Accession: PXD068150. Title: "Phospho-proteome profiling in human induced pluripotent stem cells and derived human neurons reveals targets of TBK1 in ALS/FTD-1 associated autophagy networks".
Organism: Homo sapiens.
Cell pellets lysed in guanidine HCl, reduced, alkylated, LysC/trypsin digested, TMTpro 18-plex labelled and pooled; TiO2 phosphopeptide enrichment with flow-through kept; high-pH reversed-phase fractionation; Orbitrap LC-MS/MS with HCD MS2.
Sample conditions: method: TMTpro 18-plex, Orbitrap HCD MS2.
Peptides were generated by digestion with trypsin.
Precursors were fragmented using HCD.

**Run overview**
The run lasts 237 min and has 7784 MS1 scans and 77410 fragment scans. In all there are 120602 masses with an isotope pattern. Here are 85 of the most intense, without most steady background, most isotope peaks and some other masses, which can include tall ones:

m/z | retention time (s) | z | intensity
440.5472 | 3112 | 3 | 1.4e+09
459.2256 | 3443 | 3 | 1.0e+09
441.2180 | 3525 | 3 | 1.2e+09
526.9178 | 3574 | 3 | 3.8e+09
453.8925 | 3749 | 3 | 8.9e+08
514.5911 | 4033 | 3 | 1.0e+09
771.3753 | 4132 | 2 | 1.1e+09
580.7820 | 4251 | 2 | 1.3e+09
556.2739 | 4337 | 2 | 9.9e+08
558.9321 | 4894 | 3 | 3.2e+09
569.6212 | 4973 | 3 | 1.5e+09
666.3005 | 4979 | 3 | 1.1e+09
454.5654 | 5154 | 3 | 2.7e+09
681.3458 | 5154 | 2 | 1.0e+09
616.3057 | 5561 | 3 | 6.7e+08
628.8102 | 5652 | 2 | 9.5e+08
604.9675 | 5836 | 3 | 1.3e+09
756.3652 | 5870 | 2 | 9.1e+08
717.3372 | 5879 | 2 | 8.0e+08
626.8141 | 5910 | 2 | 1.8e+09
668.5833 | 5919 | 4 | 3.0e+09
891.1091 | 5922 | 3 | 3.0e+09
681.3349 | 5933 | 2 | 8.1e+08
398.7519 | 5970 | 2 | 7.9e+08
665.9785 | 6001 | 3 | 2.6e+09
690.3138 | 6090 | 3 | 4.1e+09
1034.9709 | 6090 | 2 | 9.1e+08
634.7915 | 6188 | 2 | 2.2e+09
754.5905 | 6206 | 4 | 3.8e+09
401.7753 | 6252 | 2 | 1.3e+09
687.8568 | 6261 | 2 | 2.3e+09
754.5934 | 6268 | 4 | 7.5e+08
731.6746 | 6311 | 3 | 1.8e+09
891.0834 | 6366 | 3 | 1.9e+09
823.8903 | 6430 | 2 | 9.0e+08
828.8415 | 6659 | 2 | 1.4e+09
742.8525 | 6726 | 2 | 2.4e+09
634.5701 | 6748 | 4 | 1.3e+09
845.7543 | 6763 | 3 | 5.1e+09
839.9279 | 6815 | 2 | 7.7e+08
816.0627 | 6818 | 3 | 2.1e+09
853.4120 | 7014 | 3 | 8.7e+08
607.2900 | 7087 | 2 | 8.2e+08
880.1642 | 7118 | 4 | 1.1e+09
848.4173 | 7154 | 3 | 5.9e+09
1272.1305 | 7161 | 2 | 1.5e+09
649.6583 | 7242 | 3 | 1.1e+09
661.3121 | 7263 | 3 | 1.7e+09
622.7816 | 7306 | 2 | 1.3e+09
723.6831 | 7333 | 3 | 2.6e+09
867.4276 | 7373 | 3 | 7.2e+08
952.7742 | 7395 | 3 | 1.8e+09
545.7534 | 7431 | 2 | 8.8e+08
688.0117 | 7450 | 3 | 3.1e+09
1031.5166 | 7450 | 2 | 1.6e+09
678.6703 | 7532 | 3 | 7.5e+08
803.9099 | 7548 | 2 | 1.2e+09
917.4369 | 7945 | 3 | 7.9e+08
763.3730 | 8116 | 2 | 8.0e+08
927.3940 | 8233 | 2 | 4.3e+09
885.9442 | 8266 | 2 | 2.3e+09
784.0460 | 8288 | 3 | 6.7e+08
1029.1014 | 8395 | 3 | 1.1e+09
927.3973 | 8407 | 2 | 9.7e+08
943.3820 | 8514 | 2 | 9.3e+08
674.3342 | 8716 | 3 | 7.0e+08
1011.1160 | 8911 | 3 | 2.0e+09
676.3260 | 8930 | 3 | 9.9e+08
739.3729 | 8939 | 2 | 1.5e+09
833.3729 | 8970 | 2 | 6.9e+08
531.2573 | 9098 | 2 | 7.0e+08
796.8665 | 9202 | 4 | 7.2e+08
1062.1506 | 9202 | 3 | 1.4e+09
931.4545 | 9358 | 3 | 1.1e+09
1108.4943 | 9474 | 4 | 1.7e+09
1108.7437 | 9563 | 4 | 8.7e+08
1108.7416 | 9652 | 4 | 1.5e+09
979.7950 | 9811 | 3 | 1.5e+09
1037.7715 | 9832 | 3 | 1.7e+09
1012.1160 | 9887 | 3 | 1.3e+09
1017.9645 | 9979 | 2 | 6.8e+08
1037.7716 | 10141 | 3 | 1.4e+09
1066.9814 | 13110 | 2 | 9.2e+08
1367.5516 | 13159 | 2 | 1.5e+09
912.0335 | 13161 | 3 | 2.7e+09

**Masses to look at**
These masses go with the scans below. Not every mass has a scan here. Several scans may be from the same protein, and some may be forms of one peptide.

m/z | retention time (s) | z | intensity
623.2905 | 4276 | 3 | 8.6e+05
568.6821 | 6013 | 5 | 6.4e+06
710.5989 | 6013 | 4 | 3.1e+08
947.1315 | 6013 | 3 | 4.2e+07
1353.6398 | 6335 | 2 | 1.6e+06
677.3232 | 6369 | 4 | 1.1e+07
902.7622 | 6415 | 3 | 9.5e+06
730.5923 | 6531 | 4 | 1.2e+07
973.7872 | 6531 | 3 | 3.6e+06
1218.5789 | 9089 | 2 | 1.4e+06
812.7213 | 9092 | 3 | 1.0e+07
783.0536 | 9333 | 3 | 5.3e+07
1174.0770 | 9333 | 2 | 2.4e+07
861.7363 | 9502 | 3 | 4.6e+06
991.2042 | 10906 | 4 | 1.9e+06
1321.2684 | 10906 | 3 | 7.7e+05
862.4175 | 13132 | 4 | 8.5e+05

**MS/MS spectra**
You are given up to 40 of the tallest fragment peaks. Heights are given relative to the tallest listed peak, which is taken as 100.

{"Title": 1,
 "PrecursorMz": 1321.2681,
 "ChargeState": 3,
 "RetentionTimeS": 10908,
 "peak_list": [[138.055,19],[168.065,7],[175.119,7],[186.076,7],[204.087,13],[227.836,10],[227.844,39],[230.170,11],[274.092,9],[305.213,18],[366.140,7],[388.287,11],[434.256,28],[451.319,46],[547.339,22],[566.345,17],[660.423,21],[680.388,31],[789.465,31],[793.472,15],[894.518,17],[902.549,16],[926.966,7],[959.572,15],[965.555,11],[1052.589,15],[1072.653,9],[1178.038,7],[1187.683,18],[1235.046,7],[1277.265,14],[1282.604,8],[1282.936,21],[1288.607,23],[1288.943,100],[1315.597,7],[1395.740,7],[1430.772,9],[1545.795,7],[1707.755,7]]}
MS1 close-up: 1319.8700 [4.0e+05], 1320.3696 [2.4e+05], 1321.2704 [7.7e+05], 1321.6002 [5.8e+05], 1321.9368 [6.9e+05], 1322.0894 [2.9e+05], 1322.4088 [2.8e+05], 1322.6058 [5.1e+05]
Peak annotations: 451.319 y1; 566.345 y2; 680.388 y3; 793.472 y4; 894.518 y5; 965.555 y6; 1052.589 y7; 1395.740 y10; 434.256 b1; 547.339 b2; 660.423 b3; 789.465 b4; 902.549 b5; 959.572 b6; 1072.653 b7; 1187.683 b8; 1430.772 b10; 1545.795 b11; 1235.046 b19-H3PO4²⁺; 1288.607 precursor-H3PO4³⁺; 1315.597 precursor-NH3³⁺; 305.213 cleaved tag; 1288.943 precursor-H3PO4³⁺ 13C
Best candidate: [TMTpro]-ELLELGIDNEDS[Phospho]EHENDDDTNQSATLNDK[TMTpro], probability 98%

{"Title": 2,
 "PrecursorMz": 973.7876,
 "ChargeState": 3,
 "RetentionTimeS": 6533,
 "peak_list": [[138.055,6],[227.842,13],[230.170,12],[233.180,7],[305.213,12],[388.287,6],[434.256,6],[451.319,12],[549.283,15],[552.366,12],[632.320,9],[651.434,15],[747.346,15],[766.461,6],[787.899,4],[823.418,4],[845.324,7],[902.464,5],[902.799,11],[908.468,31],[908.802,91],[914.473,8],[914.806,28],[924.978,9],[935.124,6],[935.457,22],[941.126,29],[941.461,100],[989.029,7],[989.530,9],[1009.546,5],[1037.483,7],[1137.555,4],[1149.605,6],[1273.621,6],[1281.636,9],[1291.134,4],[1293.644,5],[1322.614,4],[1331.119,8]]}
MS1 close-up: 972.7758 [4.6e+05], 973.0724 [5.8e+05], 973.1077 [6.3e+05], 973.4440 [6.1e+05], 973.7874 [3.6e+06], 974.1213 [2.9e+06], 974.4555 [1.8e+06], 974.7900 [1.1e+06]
Peak annotations: 451.319 y1; 552.366 y2; 651.434 y3; 766.461 y4; 1009.546 y6; 434.256 b1; 549.283 b2; 845.324 b4; 1149.605 y8-H3PO4; 989.029 y12-H3PO4²⁺; 632.320 b3-H3PO4; 747.346 b4-H3PO4; 787.899 b8-H3PO4²⁺; 823.418 b9-H3PO4²⁺; 941.126 precursor-H3PO4³⁺; 305.213 cleaved tag; 989.530 y12-H3PO4²⁺ 13C
Best candidate: [TMTpro]-EDT[Phospho]DHEEK[TMTpro]AS[Phospho]NEDVTK[TMTpro], probability 99%

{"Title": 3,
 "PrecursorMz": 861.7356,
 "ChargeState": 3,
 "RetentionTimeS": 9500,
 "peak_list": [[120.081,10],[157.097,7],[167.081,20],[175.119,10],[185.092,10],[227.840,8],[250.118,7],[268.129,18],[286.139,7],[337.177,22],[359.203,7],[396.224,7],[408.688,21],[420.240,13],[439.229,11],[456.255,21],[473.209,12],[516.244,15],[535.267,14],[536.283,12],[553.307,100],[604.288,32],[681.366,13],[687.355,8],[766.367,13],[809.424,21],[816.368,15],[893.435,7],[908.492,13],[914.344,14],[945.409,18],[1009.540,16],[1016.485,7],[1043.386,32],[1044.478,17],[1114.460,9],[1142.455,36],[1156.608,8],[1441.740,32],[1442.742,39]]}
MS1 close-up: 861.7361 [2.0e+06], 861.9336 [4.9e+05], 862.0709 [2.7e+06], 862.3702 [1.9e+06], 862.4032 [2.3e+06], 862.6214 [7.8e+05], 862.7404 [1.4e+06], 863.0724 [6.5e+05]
Peak annotations: 175.119 y1; 359.203 y3; 456.255 y4; 553.307 y5; 681.366 y6; 809.424 y7; 908.492 y8; 1009.540 y9; 1156.608 y10; 1441.740 y13; 420.240 b1; 535.267 b2; 914.344 b5; 1043.386 b6; 1142.455 b7; 439.229 y4-NH3; 536.283 y5-NH3; 604.288 b3-H3PO4; 816.368 b5-H3PO4; 945.409 b6-H3PO4; 1044.478 b7-H3PO4; 1114.460 a7; 157.097 int. PS-CO; 167.081 int. PS-H2O; 185.092 int. PS; 268.129 int. PST-H2O; 286.139 int. PST; 120.081 imm. F; 1442.742 y13 13C
Best candidate: [TMTpro]-DDS[Phospho]PDEVPSTFTVQQPPPSR, probability 99%

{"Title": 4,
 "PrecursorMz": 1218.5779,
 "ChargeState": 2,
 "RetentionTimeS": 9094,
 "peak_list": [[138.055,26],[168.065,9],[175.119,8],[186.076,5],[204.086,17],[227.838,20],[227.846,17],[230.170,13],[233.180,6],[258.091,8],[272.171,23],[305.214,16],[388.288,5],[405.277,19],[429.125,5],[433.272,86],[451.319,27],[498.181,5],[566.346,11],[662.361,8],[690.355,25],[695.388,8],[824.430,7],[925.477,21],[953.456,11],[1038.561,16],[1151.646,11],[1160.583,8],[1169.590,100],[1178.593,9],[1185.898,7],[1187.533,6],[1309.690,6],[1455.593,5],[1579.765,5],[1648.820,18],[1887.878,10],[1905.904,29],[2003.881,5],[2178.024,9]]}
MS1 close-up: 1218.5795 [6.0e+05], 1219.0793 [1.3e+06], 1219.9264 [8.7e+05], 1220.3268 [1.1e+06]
Peak annotations: 451.319 y1; 566.346 y2; 695.388 y3; 824.430 y4; 925.477 y5; 1038.561 y6; 1151.646 y7; 2003.881 y14; 433.272 b1; 690.355 b3; 1648.820 y12-H3PO4; 1905.904 y14-H3PO4; 953.456 y14-H3PO4²⁺; 1187.533 b8-H3PO4; 405.277 a1; 662.361 a3; 1169.590 precursor-H3PO4²⁺; 258.091 int. PC[Carbamidomethyl]; 305.214 cleaved tag
Best candidate: [TMTpro]-QPC[Carbamidomethyl]PSES[Phospho]DIITEEDK[TMTpro], probability 50%; or [TMTpro]-QPC[Carbamidomethyl]PS[Phospho]ESDIITEEDK[TMTpro], probability 50%
The peaks do not settle the modification site.

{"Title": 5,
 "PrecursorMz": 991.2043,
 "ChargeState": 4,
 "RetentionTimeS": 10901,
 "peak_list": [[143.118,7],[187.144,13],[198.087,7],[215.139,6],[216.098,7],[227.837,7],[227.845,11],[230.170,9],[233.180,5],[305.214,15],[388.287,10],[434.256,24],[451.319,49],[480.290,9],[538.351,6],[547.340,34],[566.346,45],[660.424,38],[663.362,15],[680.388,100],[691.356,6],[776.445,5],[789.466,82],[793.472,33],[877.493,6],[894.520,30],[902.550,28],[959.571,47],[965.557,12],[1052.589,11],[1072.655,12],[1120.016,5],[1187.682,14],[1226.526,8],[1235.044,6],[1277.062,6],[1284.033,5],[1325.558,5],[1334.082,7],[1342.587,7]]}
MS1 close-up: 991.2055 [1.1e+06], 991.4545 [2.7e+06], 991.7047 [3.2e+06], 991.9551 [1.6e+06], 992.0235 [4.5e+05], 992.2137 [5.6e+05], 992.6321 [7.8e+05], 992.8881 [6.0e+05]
The same neutral mass as scan 1, in a different charge state and at about the same time. Recurring here: that scan's b8, y1, y2, y3, y4, y5, y6 and y7.
Peak annotations: 451.319 y1; 566.346 y2; 680.388 y3; 793.472 y4; 894.520 y5; 965.557 y6; 1052.589 y7; 434.256 b1; 547.340 b2; 660.424 b3; 789.466 b4; 902.550 b5; 959.571 b6; 1072.655 b7; 1187.682 b8; 1226.526 b18²⁺; 1284.033 b19²⁺; 663.362 y3-NH3; 776.445 y4-NH3; 877.493 y5-NH3; 1120.016 b17-H3PO4²⁺; 1235.044 b19-H3PO4²⁺; 1325.558 b20-H2O²⁺; 1342.587 b21-H3PO4²⁺; 187.144 int. TL-CO; 198.087 int. TN-H2O; 215.139 int. TL; 216.098 int. TN; 305.214 cleaved tag
Best candidate: [TMTpro]-ELLELGIDNEDS[Phospho]EHENDDDTNQSATLNDK[TMTpro], probability 98%

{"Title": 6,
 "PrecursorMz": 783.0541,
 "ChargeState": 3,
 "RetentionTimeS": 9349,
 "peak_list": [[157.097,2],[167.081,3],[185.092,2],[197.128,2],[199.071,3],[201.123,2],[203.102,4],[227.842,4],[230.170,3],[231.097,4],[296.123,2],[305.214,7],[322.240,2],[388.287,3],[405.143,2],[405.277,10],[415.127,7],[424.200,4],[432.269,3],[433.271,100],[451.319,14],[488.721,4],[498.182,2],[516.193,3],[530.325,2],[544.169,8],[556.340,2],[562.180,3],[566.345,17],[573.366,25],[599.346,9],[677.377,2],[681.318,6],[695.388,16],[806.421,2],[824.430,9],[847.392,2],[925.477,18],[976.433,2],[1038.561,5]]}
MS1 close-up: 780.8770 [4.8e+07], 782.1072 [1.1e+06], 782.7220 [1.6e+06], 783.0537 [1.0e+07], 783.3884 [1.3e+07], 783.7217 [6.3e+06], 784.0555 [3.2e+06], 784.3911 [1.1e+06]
Peak annotations: 451.319 y1; 566.345 y2; 695.388 y3; 824.430 y4; 925.477 y5; 1038.561 y6; 433.271 b1; 530.325 b2; 681.318 b3; 677.377 y3-H2O; 806.421 y4-H2O; 847.392 b5-H2O; 976.433 b6-H2O; 405.277 a1; 157.097 int. PS-CO; 167.081 int. PS-H2O; 185.092 int. PS; 203.102 int. TE-CO; 231.097 int. TE; 516.193 int. PSESD; 562.180 int. PC[Trioxidation]PSE; 305.214 cleaved tag
Best candidate: [TMTpro]-QPC[Trioxidation]PSESDIITEEDK[TMTpro], probability 90%

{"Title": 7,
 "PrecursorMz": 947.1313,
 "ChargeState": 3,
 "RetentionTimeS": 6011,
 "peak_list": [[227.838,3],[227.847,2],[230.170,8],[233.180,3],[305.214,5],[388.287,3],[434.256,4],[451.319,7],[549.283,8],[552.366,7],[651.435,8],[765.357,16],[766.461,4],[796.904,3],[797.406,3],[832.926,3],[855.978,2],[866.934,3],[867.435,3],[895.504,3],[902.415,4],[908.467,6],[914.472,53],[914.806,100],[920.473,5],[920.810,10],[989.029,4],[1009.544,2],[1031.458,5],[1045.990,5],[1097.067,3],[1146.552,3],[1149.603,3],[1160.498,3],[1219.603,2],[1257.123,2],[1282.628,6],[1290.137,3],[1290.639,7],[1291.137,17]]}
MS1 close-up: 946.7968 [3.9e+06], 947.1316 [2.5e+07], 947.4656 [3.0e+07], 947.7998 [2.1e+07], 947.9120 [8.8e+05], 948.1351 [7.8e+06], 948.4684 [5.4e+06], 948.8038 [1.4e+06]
Against scan 2, the neutral mass is about 79.97 Da lighter. Shared peaks include scan 2's b1, b2, y1, y2, y3, y4 and y6. Shifted by that mass: that scan's b4 to 765.357.
Peak annotations: 451.319 y1; 552.366 y2; 651.435 y3; 766.461 y4; 895.504 y5; 1009.544 y6; 434.256 b1; 549.283 b2; 765.357 b4; 902.415 b5; 1031.458 b6; 1160.498 b7; 796.904 b8²⁺; 1149.603 y8-H3PO4; 855.978 y10-H3PO4²⁺; 989.029 y12-H3PO4²⁺; 1097.067 y14-H3PO4²⁺; 866.934 b10-H3PO4²⁺; 1045.990 b13-H3PO4²⁺; 914.472 precursor-H3PO4³⁺; 305.214 cleaved tag; 797.406 b8²⁺ 13C; 867.435 b10-H3PO4²⁺ 13C; 914.806 precursor-H3PO4³⁺ 13C
Best candidate: [TMTpro]-EDTDHEEK[TMTpro]AS[Phospho]NEDVTK[TMTpro], probability 99%

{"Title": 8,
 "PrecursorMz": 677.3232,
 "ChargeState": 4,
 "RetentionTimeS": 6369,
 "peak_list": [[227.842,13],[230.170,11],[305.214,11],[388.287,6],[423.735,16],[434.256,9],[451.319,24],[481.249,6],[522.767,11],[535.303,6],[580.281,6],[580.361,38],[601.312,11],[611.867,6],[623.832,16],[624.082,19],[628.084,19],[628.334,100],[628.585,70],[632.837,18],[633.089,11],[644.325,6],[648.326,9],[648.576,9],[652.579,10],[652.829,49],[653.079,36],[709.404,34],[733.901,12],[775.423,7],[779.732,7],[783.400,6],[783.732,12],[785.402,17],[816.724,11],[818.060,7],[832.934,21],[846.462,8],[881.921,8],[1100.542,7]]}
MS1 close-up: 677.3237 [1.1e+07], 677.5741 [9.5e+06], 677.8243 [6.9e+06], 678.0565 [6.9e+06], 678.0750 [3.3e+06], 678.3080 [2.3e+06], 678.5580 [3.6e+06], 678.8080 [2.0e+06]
Peak annotations: 451.319 y1; 580.361 y2; 709.404 y3; 846.462 y4; 423.735 y4²⁺; 481.249 y5²⁺; 434.256 b1; 535.303 b2; 522.767 y6-H3PO4²⁺; 580.281 y7-H3PO4²⁺; 611.867 b6-H3PO4²⁺; 733.901 b8-H3PO4²⁺; 881.921 b10-H3PO4²⁺; 652.829 precursor-H3PO4⁴⁺; 305.214 cleaved tag; 653.079 precursor-H3PO4⁴⁺ 13C
Best candidate: [TMTpro]-ETS[Phospho]VSK[TMTpro]EDT[Phospho]DHEEK[TMTpro], probability 85%; or [TMTpro]-ETSVS[Phospho]K[TMTpro]EDT[Phospho]DHEEK[TMTpro], probability 15%
The peaks do not settle the modification site.

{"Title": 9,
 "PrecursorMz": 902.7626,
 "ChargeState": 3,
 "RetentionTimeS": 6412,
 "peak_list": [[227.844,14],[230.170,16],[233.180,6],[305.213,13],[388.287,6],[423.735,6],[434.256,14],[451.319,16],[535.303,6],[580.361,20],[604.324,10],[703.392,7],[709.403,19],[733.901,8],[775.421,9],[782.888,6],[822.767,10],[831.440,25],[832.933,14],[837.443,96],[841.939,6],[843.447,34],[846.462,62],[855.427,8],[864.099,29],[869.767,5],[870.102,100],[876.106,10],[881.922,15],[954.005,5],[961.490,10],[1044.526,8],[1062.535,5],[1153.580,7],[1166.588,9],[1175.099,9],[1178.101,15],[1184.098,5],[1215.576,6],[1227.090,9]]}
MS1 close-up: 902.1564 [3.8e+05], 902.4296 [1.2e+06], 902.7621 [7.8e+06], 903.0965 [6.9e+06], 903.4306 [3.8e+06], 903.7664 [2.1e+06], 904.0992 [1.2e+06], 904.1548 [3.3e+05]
The same neutral mass as scan 8, in a different charge state. The peaks in common include that scan's b1, b2, y1, y2, y3, y4 and y4²⁺.
Peak annotations: 451.319 y1; 580.361 y2; 709.403 y3; 846.462 y4; 423.735 y4²⁺; 961.490 y5; 434.256 b1; 535.303 b2; 782.888 b8²⁺; 1044.526 y6-H3PO4; 954.005 y11-H3PO4²⁺; 604.324 b3-H3PO4; 703.392 b4-H3PO4; 733.901 b8-H3PO4²⁺; 881.922 b10-H3PO4²⁺; 870.102 precursor-H3PO4³⁺; 305.213 cleaved tag
Best candidate: [TMTpro]-ETS[Phospho]VSK[TMTpro]EDT[Phospho]DHEEK[TMTpro], probability 65%; or [TMTpro]-ETS[Phospho]VS[Phospho]K[TMTpro]EDTDHEEK[TMTpro], probability 25%; or [TMTpro]-ETSVS[Phospho]K[TMTpro]EDT[Phospho]DHEEK[TMTpro], probability 5%
The peaks do not settle the modification site.

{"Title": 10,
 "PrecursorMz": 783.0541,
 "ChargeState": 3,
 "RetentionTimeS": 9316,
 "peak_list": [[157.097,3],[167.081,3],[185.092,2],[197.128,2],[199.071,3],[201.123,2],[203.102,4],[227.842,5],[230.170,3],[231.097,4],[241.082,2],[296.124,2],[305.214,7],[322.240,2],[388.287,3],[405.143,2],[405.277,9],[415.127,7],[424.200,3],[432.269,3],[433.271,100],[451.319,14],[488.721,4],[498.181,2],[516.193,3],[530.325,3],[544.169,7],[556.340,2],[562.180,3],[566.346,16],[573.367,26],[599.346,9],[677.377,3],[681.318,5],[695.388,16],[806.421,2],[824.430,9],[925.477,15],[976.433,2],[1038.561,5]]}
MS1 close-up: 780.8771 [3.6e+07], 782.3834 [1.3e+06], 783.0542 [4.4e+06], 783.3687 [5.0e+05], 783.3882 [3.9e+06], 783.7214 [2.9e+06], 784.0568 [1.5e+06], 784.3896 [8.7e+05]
Same precursor as scan 6. Shared peaks include that scan's b2, b3, y1, y2, y3, y4, y5 and y6.
Peak annotations: 451.319 y1; 566.346 y2; 695.388 y3; 824.430 y4; 925.477 y5; 1038.561 y6; 433.271 b1; 530.325 b2; 681.318 b3; 677.377 y3-H2O; 806.421 y4-H2O; 976.433 b6-H2O; 405.277 a1; 157.097 int. PS-CO; 167.081 int. PS-H2O; 185.092 int. PS; 203.102 int. TE-CO; 231.097 int. TE; 516.193 int. PSESD; 562.180 int. PC[Trioxidation]PSE; 305.214 cleaved tag
Best candidate: [TMTpro]-QPC[Trioxidation]PSESDIITEEDK[TMTpro], probability 90%

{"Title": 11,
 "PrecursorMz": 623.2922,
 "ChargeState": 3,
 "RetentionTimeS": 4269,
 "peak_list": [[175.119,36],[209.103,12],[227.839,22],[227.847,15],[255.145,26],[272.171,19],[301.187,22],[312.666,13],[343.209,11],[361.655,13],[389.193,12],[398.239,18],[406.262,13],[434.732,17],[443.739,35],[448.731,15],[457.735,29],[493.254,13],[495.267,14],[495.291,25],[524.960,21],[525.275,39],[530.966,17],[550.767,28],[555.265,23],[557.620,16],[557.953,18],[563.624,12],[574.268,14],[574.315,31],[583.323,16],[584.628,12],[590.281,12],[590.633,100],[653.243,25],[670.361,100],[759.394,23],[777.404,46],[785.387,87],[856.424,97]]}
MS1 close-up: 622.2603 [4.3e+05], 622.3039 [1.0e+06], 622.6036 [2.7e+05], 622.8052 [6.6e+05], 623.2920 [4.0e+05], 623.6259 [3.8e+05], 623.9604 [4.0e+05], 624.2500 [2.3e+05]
Peak annotations: 175.119 y1; 272.171 y2; 343.209 y3; 670.361 y7; 785.387 y8; 856.424 y9; 406.262 b1; 255.145 y2-NH3; 525.275 y5-NH3; 777.404 b5-H3PO4; 457.735 b6-H3PO4²⁺; 493.254 b7-H3PO4²⁺; 550.767 b8-H3PO4²⁺; 590.633 precursor-H3PO4³⁺; 209.103 int. HA
Best candidate: [TMTpro]-TTNS[Phospho]SHAN[Deamidated]GAAQAPR, probability 85%; or something else, probability 15%

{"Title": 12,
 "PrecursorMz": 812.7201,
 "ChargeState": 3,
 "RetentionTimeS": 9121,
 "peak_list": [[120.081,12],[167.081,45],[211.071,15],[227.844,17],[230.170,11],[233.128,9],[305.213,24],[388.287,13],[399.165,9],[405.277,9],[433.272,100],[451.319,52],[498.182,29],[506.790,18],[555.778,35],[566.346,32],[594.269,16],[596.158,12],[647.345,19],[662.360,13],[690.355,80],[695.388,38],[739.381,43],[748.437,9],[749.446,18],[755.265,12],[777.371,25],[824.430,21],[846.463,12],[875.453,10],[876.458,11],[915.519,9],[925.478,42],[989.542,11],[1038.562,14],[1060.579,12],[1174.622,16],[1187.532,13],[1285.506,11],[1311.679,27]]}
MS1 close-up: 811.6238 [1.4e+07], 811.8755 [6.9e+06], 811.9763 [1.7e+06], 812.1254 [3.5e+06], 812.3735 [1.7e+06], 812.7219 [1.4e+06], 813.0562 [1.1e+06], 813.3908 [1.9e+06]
Compared with scan 6, the neutral mass is about 89.00 Da heavier. Shared peaks include that scan's b1, y1, y2, y3, y4, y5 and y6.
Peak annotations: 451.319 y1; 566.346 y2; 695.388 y3; 824.430 y4; 925.478 y5; 1038.562 y6; 433.272 b1; 690.355 b3; 1285.506 b8; 1187.532 b8-H3PO4; 405.277 a1; 662.360 a3; 596.158 int. PS[Phospho]ESD; 305.213 cleaved tag
Best candidate: [TMTpro]-QPC[Carbamidomethyl]PS[Phospho]ESDIITEEDK[TMTpro], probability 75%; or [TMTpro]-QPC[Carbamidomethyl]PSES[Phospho]DIITEEDK[TMTpro], probability 25%
The peaks do not settle the modification site.

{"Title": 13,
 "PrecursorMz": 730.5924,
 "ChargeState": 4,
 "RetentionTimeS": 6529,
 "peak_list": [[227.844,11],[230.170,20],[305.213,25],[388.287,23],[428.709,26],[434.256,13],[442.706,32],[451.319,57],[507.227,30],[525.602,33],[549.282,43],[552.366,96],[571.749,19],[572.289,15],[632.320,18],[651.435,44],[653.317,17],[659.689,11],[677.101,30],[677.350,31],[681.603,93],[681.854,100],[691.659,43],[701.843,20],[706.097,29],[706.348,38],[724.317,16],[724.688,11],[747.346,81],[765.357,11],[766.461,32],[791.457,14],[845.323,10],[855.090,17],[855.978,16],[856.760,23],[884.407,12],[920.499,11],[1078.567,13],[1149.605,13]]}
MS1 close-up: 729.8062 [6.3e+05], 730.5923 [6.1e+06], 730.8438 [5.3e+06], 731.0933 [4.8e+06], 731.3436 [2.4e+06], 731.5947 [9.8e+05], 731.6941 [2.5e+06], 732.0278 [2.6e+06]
Same neutral mass as scan 2, at another charge and at about the same time. The peaks in common include that scan's b1, b2, b4, y1, y2, y3 and y4.
Peak annotations: 451.319 y1; 552.366 y2; 651.435 y3; 766.461 y4; 434.256 b1; 549.282 b2; 845.323 b4; 1078.567 y7-H3PO4; 1149.605 y8-H3PO4; 791.457 y9-H3PO4²⁺; 855.978 y10-H3PO4²⁺; 920.499 y11-H3PO4²⁺; 632.320 b3-H3PO4; 747.346 b4-H3PO4; 884.407 b5-H3PO4; 442.706 b5-H3PO4²⁺; 507.227 b6-H3PO4²⁺; 571.749 b7-H3PO4²⁺; 706.097 precursor-H3PO4⁴⁺; 305.213 cleaved tag; 706.348 precursor-H3PO4⁴⁺ 13C
Best candidate: [TMTpro]-EDT[Phospho]DHEEK[TMTpro]AS[Phospho]NEDVTK[TMTpro], probability 99%

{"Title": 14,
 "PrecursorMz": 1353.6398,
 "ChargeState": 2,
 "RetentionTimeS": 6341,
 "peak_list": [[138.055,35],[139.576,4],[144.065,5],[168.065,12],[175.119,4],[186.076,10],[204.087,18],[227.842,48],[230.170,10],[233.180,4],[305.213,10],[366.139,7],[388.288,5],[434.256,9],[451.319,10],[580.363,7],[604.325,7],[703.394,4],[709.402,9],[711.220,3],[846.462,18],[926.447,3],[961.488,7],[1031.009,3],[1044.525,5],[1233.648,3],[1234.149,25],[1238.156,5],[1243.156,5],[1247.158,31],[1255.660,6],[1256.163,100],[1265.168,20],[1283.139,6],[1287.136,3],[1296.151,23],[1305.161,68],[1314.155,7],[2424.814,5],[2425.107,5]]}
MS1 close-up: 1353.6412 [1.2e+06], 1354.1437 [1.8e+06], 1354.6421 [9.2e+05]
Peak annotations: 451.319 y1; 580.363 y2; 709.402 y3; 846.462 y4; 961.488 y5; 434.256 b1; 1044.525 y6-H3PO4; 604.325 b3-H3PO4; 703.394 b4-H3PO4; 305.213 cleaved tag
Best candidate: [TMTpro]-ETS[Phospho]VSK[TMTpro]EDT[Phospho]DHEEK[TMTpro], probability 40%; or [TMTpro]-ET[Phospho]SVSK[TMTpro]EDT[Phospho]DHEEK[TMTpro], probability 20%; or [TMTpro]-ETSVS[Phospho]K[TMTpro]EDT[Phospho]DHEEK[TMTpro], probability 15%; or [TMTpro]-ETS[Phospho]VS[Phospho]K[TMTpro]EDTDHEEK[TMTpro], probability 5%; or something else, probability 20%
The peaks do not settle the modification site.

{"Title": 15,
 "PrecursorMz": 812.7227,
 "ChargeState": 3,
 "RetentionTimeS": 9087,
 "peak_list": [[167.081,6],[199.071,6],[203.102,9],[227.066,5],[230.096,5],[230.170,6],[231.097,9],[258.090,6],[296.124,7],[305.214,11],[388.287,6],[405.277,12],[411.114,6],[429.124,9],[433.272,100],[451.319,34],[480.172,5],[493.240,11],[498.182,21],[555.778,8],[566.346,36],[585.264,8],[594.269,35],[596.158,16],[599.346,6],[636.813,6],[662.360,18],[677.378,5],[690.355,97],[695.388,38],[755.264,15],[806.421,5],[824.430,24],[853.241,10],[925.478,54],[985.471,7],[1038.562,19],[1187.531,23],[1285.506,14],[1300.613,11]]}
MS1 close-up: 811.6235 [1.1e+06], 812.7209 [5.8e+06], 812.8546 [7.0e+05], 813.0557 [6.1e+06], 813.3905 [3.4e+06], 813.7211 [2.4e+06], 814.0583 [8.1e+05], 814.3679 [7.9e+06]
Compared with scan 6, the neutral mass is about 89.01 Da heavier. Shared peaks include scan 6's b1, y1, y2, y3, y4, y5 and y6.
Peak annotations: 451.319 y1; 566.346 y2; 695.388 y3; 824.430 y4; 925.478 y5; 1038.562 y6; 433.272 b1; 690.355 b3; 1285.506 b8; 677.378 y3-H2O; 806.421 y4-H2O; 985.471 b6-H3PO4; 1187.531 b8-H3PO4; 1300.613 b9-H3PO4; 405.277 a1; 662.360 a3; 203.102 int. TE-CO; 230.096 int. PC[Carbamidomethyl]-CO; 231.097 int. TE; 258.090 int. PC[Carbamidomethyl]; 596.158 int. PS[Phospho]ESD; 305.214 cleaved tag
Best candidate: [TMTpro]-QPC[Carbamidomethyl]PS[Phospho]ESDIITEEDK[TMTpro], probability 95%

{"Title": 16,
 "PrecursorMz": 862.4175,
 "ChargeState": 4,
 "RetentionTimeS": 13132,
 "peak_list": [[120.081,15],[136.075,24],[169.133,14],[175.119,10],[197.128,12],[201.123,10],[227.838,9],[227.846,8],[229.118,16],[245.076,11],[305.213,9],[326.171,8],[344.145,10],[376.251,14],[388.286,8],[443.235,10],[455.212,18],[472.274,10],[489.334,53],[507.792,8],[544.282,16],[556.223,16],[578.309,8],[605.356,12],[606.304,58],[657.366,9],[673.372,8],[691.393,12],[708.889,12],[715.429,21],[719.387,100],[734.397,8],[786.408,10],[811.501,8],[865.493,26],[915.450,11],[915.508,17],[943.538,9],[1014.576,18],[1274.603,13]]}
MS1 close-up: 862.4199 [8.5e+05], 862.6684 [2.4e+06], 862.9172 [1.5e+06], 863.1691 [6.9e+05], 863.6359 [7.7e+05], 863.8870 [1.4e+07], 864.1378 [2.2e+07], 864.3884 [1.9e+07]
Peak annotations: 865.493 y5; 606.304 b3; 719.387 b4; 915.508 b6; 1274.603 b9; 578.309 a3; 691.393 a4; 326.171 int. PVE; 344.145 int. VED; 556.223 int. PVEDD; 605.356 int. GK[TMTpro]D; 734.397 int. GK[TMTpro]DE; 305.213 cleaved tag
Best candidate: [TMTpro]-DGELPVEDDIDLS[Phospho]DVELDDLGK[TMTpro]DEL, probability 60%; or something else, probability 40%

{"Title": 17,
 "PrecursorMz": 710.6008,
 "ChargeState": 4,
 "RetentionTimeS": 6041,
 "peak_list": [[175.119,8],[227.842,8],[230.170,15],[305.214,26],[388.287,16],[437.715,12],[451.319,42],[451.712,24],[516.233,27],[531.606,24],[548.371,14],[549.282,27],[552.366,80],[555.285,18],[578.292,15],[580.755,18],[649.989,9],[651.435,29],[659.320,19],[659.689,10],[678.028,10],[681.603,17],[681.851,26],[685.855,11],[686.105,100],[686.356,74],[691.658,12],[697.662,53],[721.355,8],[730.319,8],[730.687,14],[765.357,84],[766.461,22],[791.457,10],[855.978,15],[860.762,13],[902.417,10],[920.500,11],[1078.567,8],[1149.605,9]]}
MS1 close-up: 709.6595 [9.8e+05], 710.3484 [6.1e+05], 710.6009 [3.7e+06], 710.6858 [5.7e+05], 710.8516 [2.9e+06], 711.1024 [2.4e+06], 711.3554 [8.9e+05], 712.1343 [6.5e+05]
The same neutral mass as scan 7, in a different charge state. The peaks in common include that scan's b2, b4, b5, y1, y2, y3 and y4.
Peak annotations: 451.319 y1; 552.366 y2; 651.435 y3; 766.461 y4; 730.687 y13³⁺; 549.282 b2; 765.357 b4; 902.417 b5; 451.712 b5²⁺; 516.233 b6²⁺; 580.755 b7²⁺; 531.606 b8³⁺; 555.285 b9³⁺; 730.319 b13³⁺; 1078.567 y7-H3PO4; 1149.605 y8-H3PO4; 791.457 y9-H3PO4²⁺; 855.978 y10-H3PO4²⁺; 920.500 y11-H3PO4²⁺; 686.105 precursor-H3PO4⁴⁺; 305.214 cleaved tag; 686.356 precursor-H3PO4⁴⁺ 13C
Best candidate: [TMTpro]-EDTDHEEK[TMTpro]AS[Phospho]NEDVTK[TMTpro], probability 99%

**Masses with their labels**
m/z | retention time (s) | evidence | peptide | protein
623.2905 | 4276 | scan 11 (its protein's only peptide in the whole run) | [TMTpro]-TTNS[Phospho]SHAN[Deamidated]GAAQAPR | UBR5 (rests on one peptide)
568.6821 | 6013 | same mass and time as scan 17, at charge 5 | [TMTpro]-EDTDHEEK[TMTpro]AS[Phospho]NEDVTK[TMTpro] | PSIP1
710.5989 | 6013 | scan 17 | [TMTpro]-EDTDHEEK[TMTpro]AS[Phospho]NEDVTK[TMTpro] | PSIP1
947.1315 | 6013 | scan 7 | [TMTpro]-EDTDHEEK[TMTpro]AS[Phospho]NEDVTK[TMTpro] | PSIP1
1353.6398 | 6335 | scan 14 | [TMTpro]-ETS[Phospho]VSK[TMTpro]EDT[Phospho]DHEEK[TMTpro] (site uncertain) | PSIP1
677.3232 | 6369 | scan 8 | [TMTpro]-ETS[Phospho]VSK[TMTpro]EDT[Phospho]DHEEK[TMTpro] (site uncertain) | PSIP1
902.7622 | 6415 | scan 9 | [TMTpro]-ETS[Phospho]VSK[TMTpro]EDT[Phospho]DHEEK[TMTpro] (site uncertain) | PSIP1
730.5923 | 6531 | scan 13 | [TMTpro]-EDT[Phospho]DHEEK[TMTpro]AS[Phospho]NEDVTK[TMTpro] | PSIP1
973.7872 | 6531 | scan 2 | [TMTpro]-EDT[Phospho]DHEEK[TMTpro]AS[Phospho]NEDVTK[TMTpro] | PSIP1
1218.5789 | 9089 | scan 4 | [TMTpro]-QPC[Carbamidomethyl]PSES[Phospho]DIITEEDK[TMTpro] (site uncertain) | PSIP1
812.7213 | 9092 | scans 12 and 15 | [TMTpro]-QPC[Carbamidomethyl]PS[Phospho]ESDIITEEDK[TMTpro] | PSIP1
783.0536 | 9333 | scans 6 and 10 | [TMTpro]-QPC[Trioxidation]PSESDIITEEDK[TMTpro] | PSIP1
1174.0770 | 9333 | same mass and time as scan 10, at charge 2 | [TMTpro]-QPC[Trioxidation]PSESDIITEEDK[TMTpro] | PSIP1
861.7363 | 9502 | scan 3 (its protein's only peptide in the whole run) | [TMTpro]-DDS[Phospho]PDEVPSTFTVQQPPPSR | ERCC6 (or a close relative) (rests on one peptide)
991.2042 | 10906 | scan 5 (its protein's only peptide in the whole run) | [TMTpro]-ELLELGIDNEDS[Phospho]EHENDDDTNQSATLNDK[TMTpro] | UBR5 (rests on one peptide)
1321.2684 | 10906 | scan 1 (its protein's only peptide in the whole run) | [TMTpro]-ELLELGIDNEDS[Phospho]EHENDDDTNQSATLNDK[TMTpro] | UBR5 (rests on one peptide)
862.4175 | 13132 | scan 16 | [TMTpro]-DGELPVEDDIDLS[Phospho]DVELDDLGK[TMTpro]DEL (uncertain) | PDIA6, if the peptide is right

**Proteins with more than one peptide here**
- Scans 1, 5 and 11: 2 peptides of E3 ubiquitin-protein ligase UBR5 (UBR5, O95071). These scans cover residues 1698-1712 and 1979-2007 of its 2799 residues.
- Scans 2, 4, 6, 7, 8, 9, 10, 12, 13, 14, 15 and 17: 3 peptides of PC4 and SFRS1-interacting protein (PSIP1, O75475). These scans cover residues 114-135 and 202-216 of its 530 residues.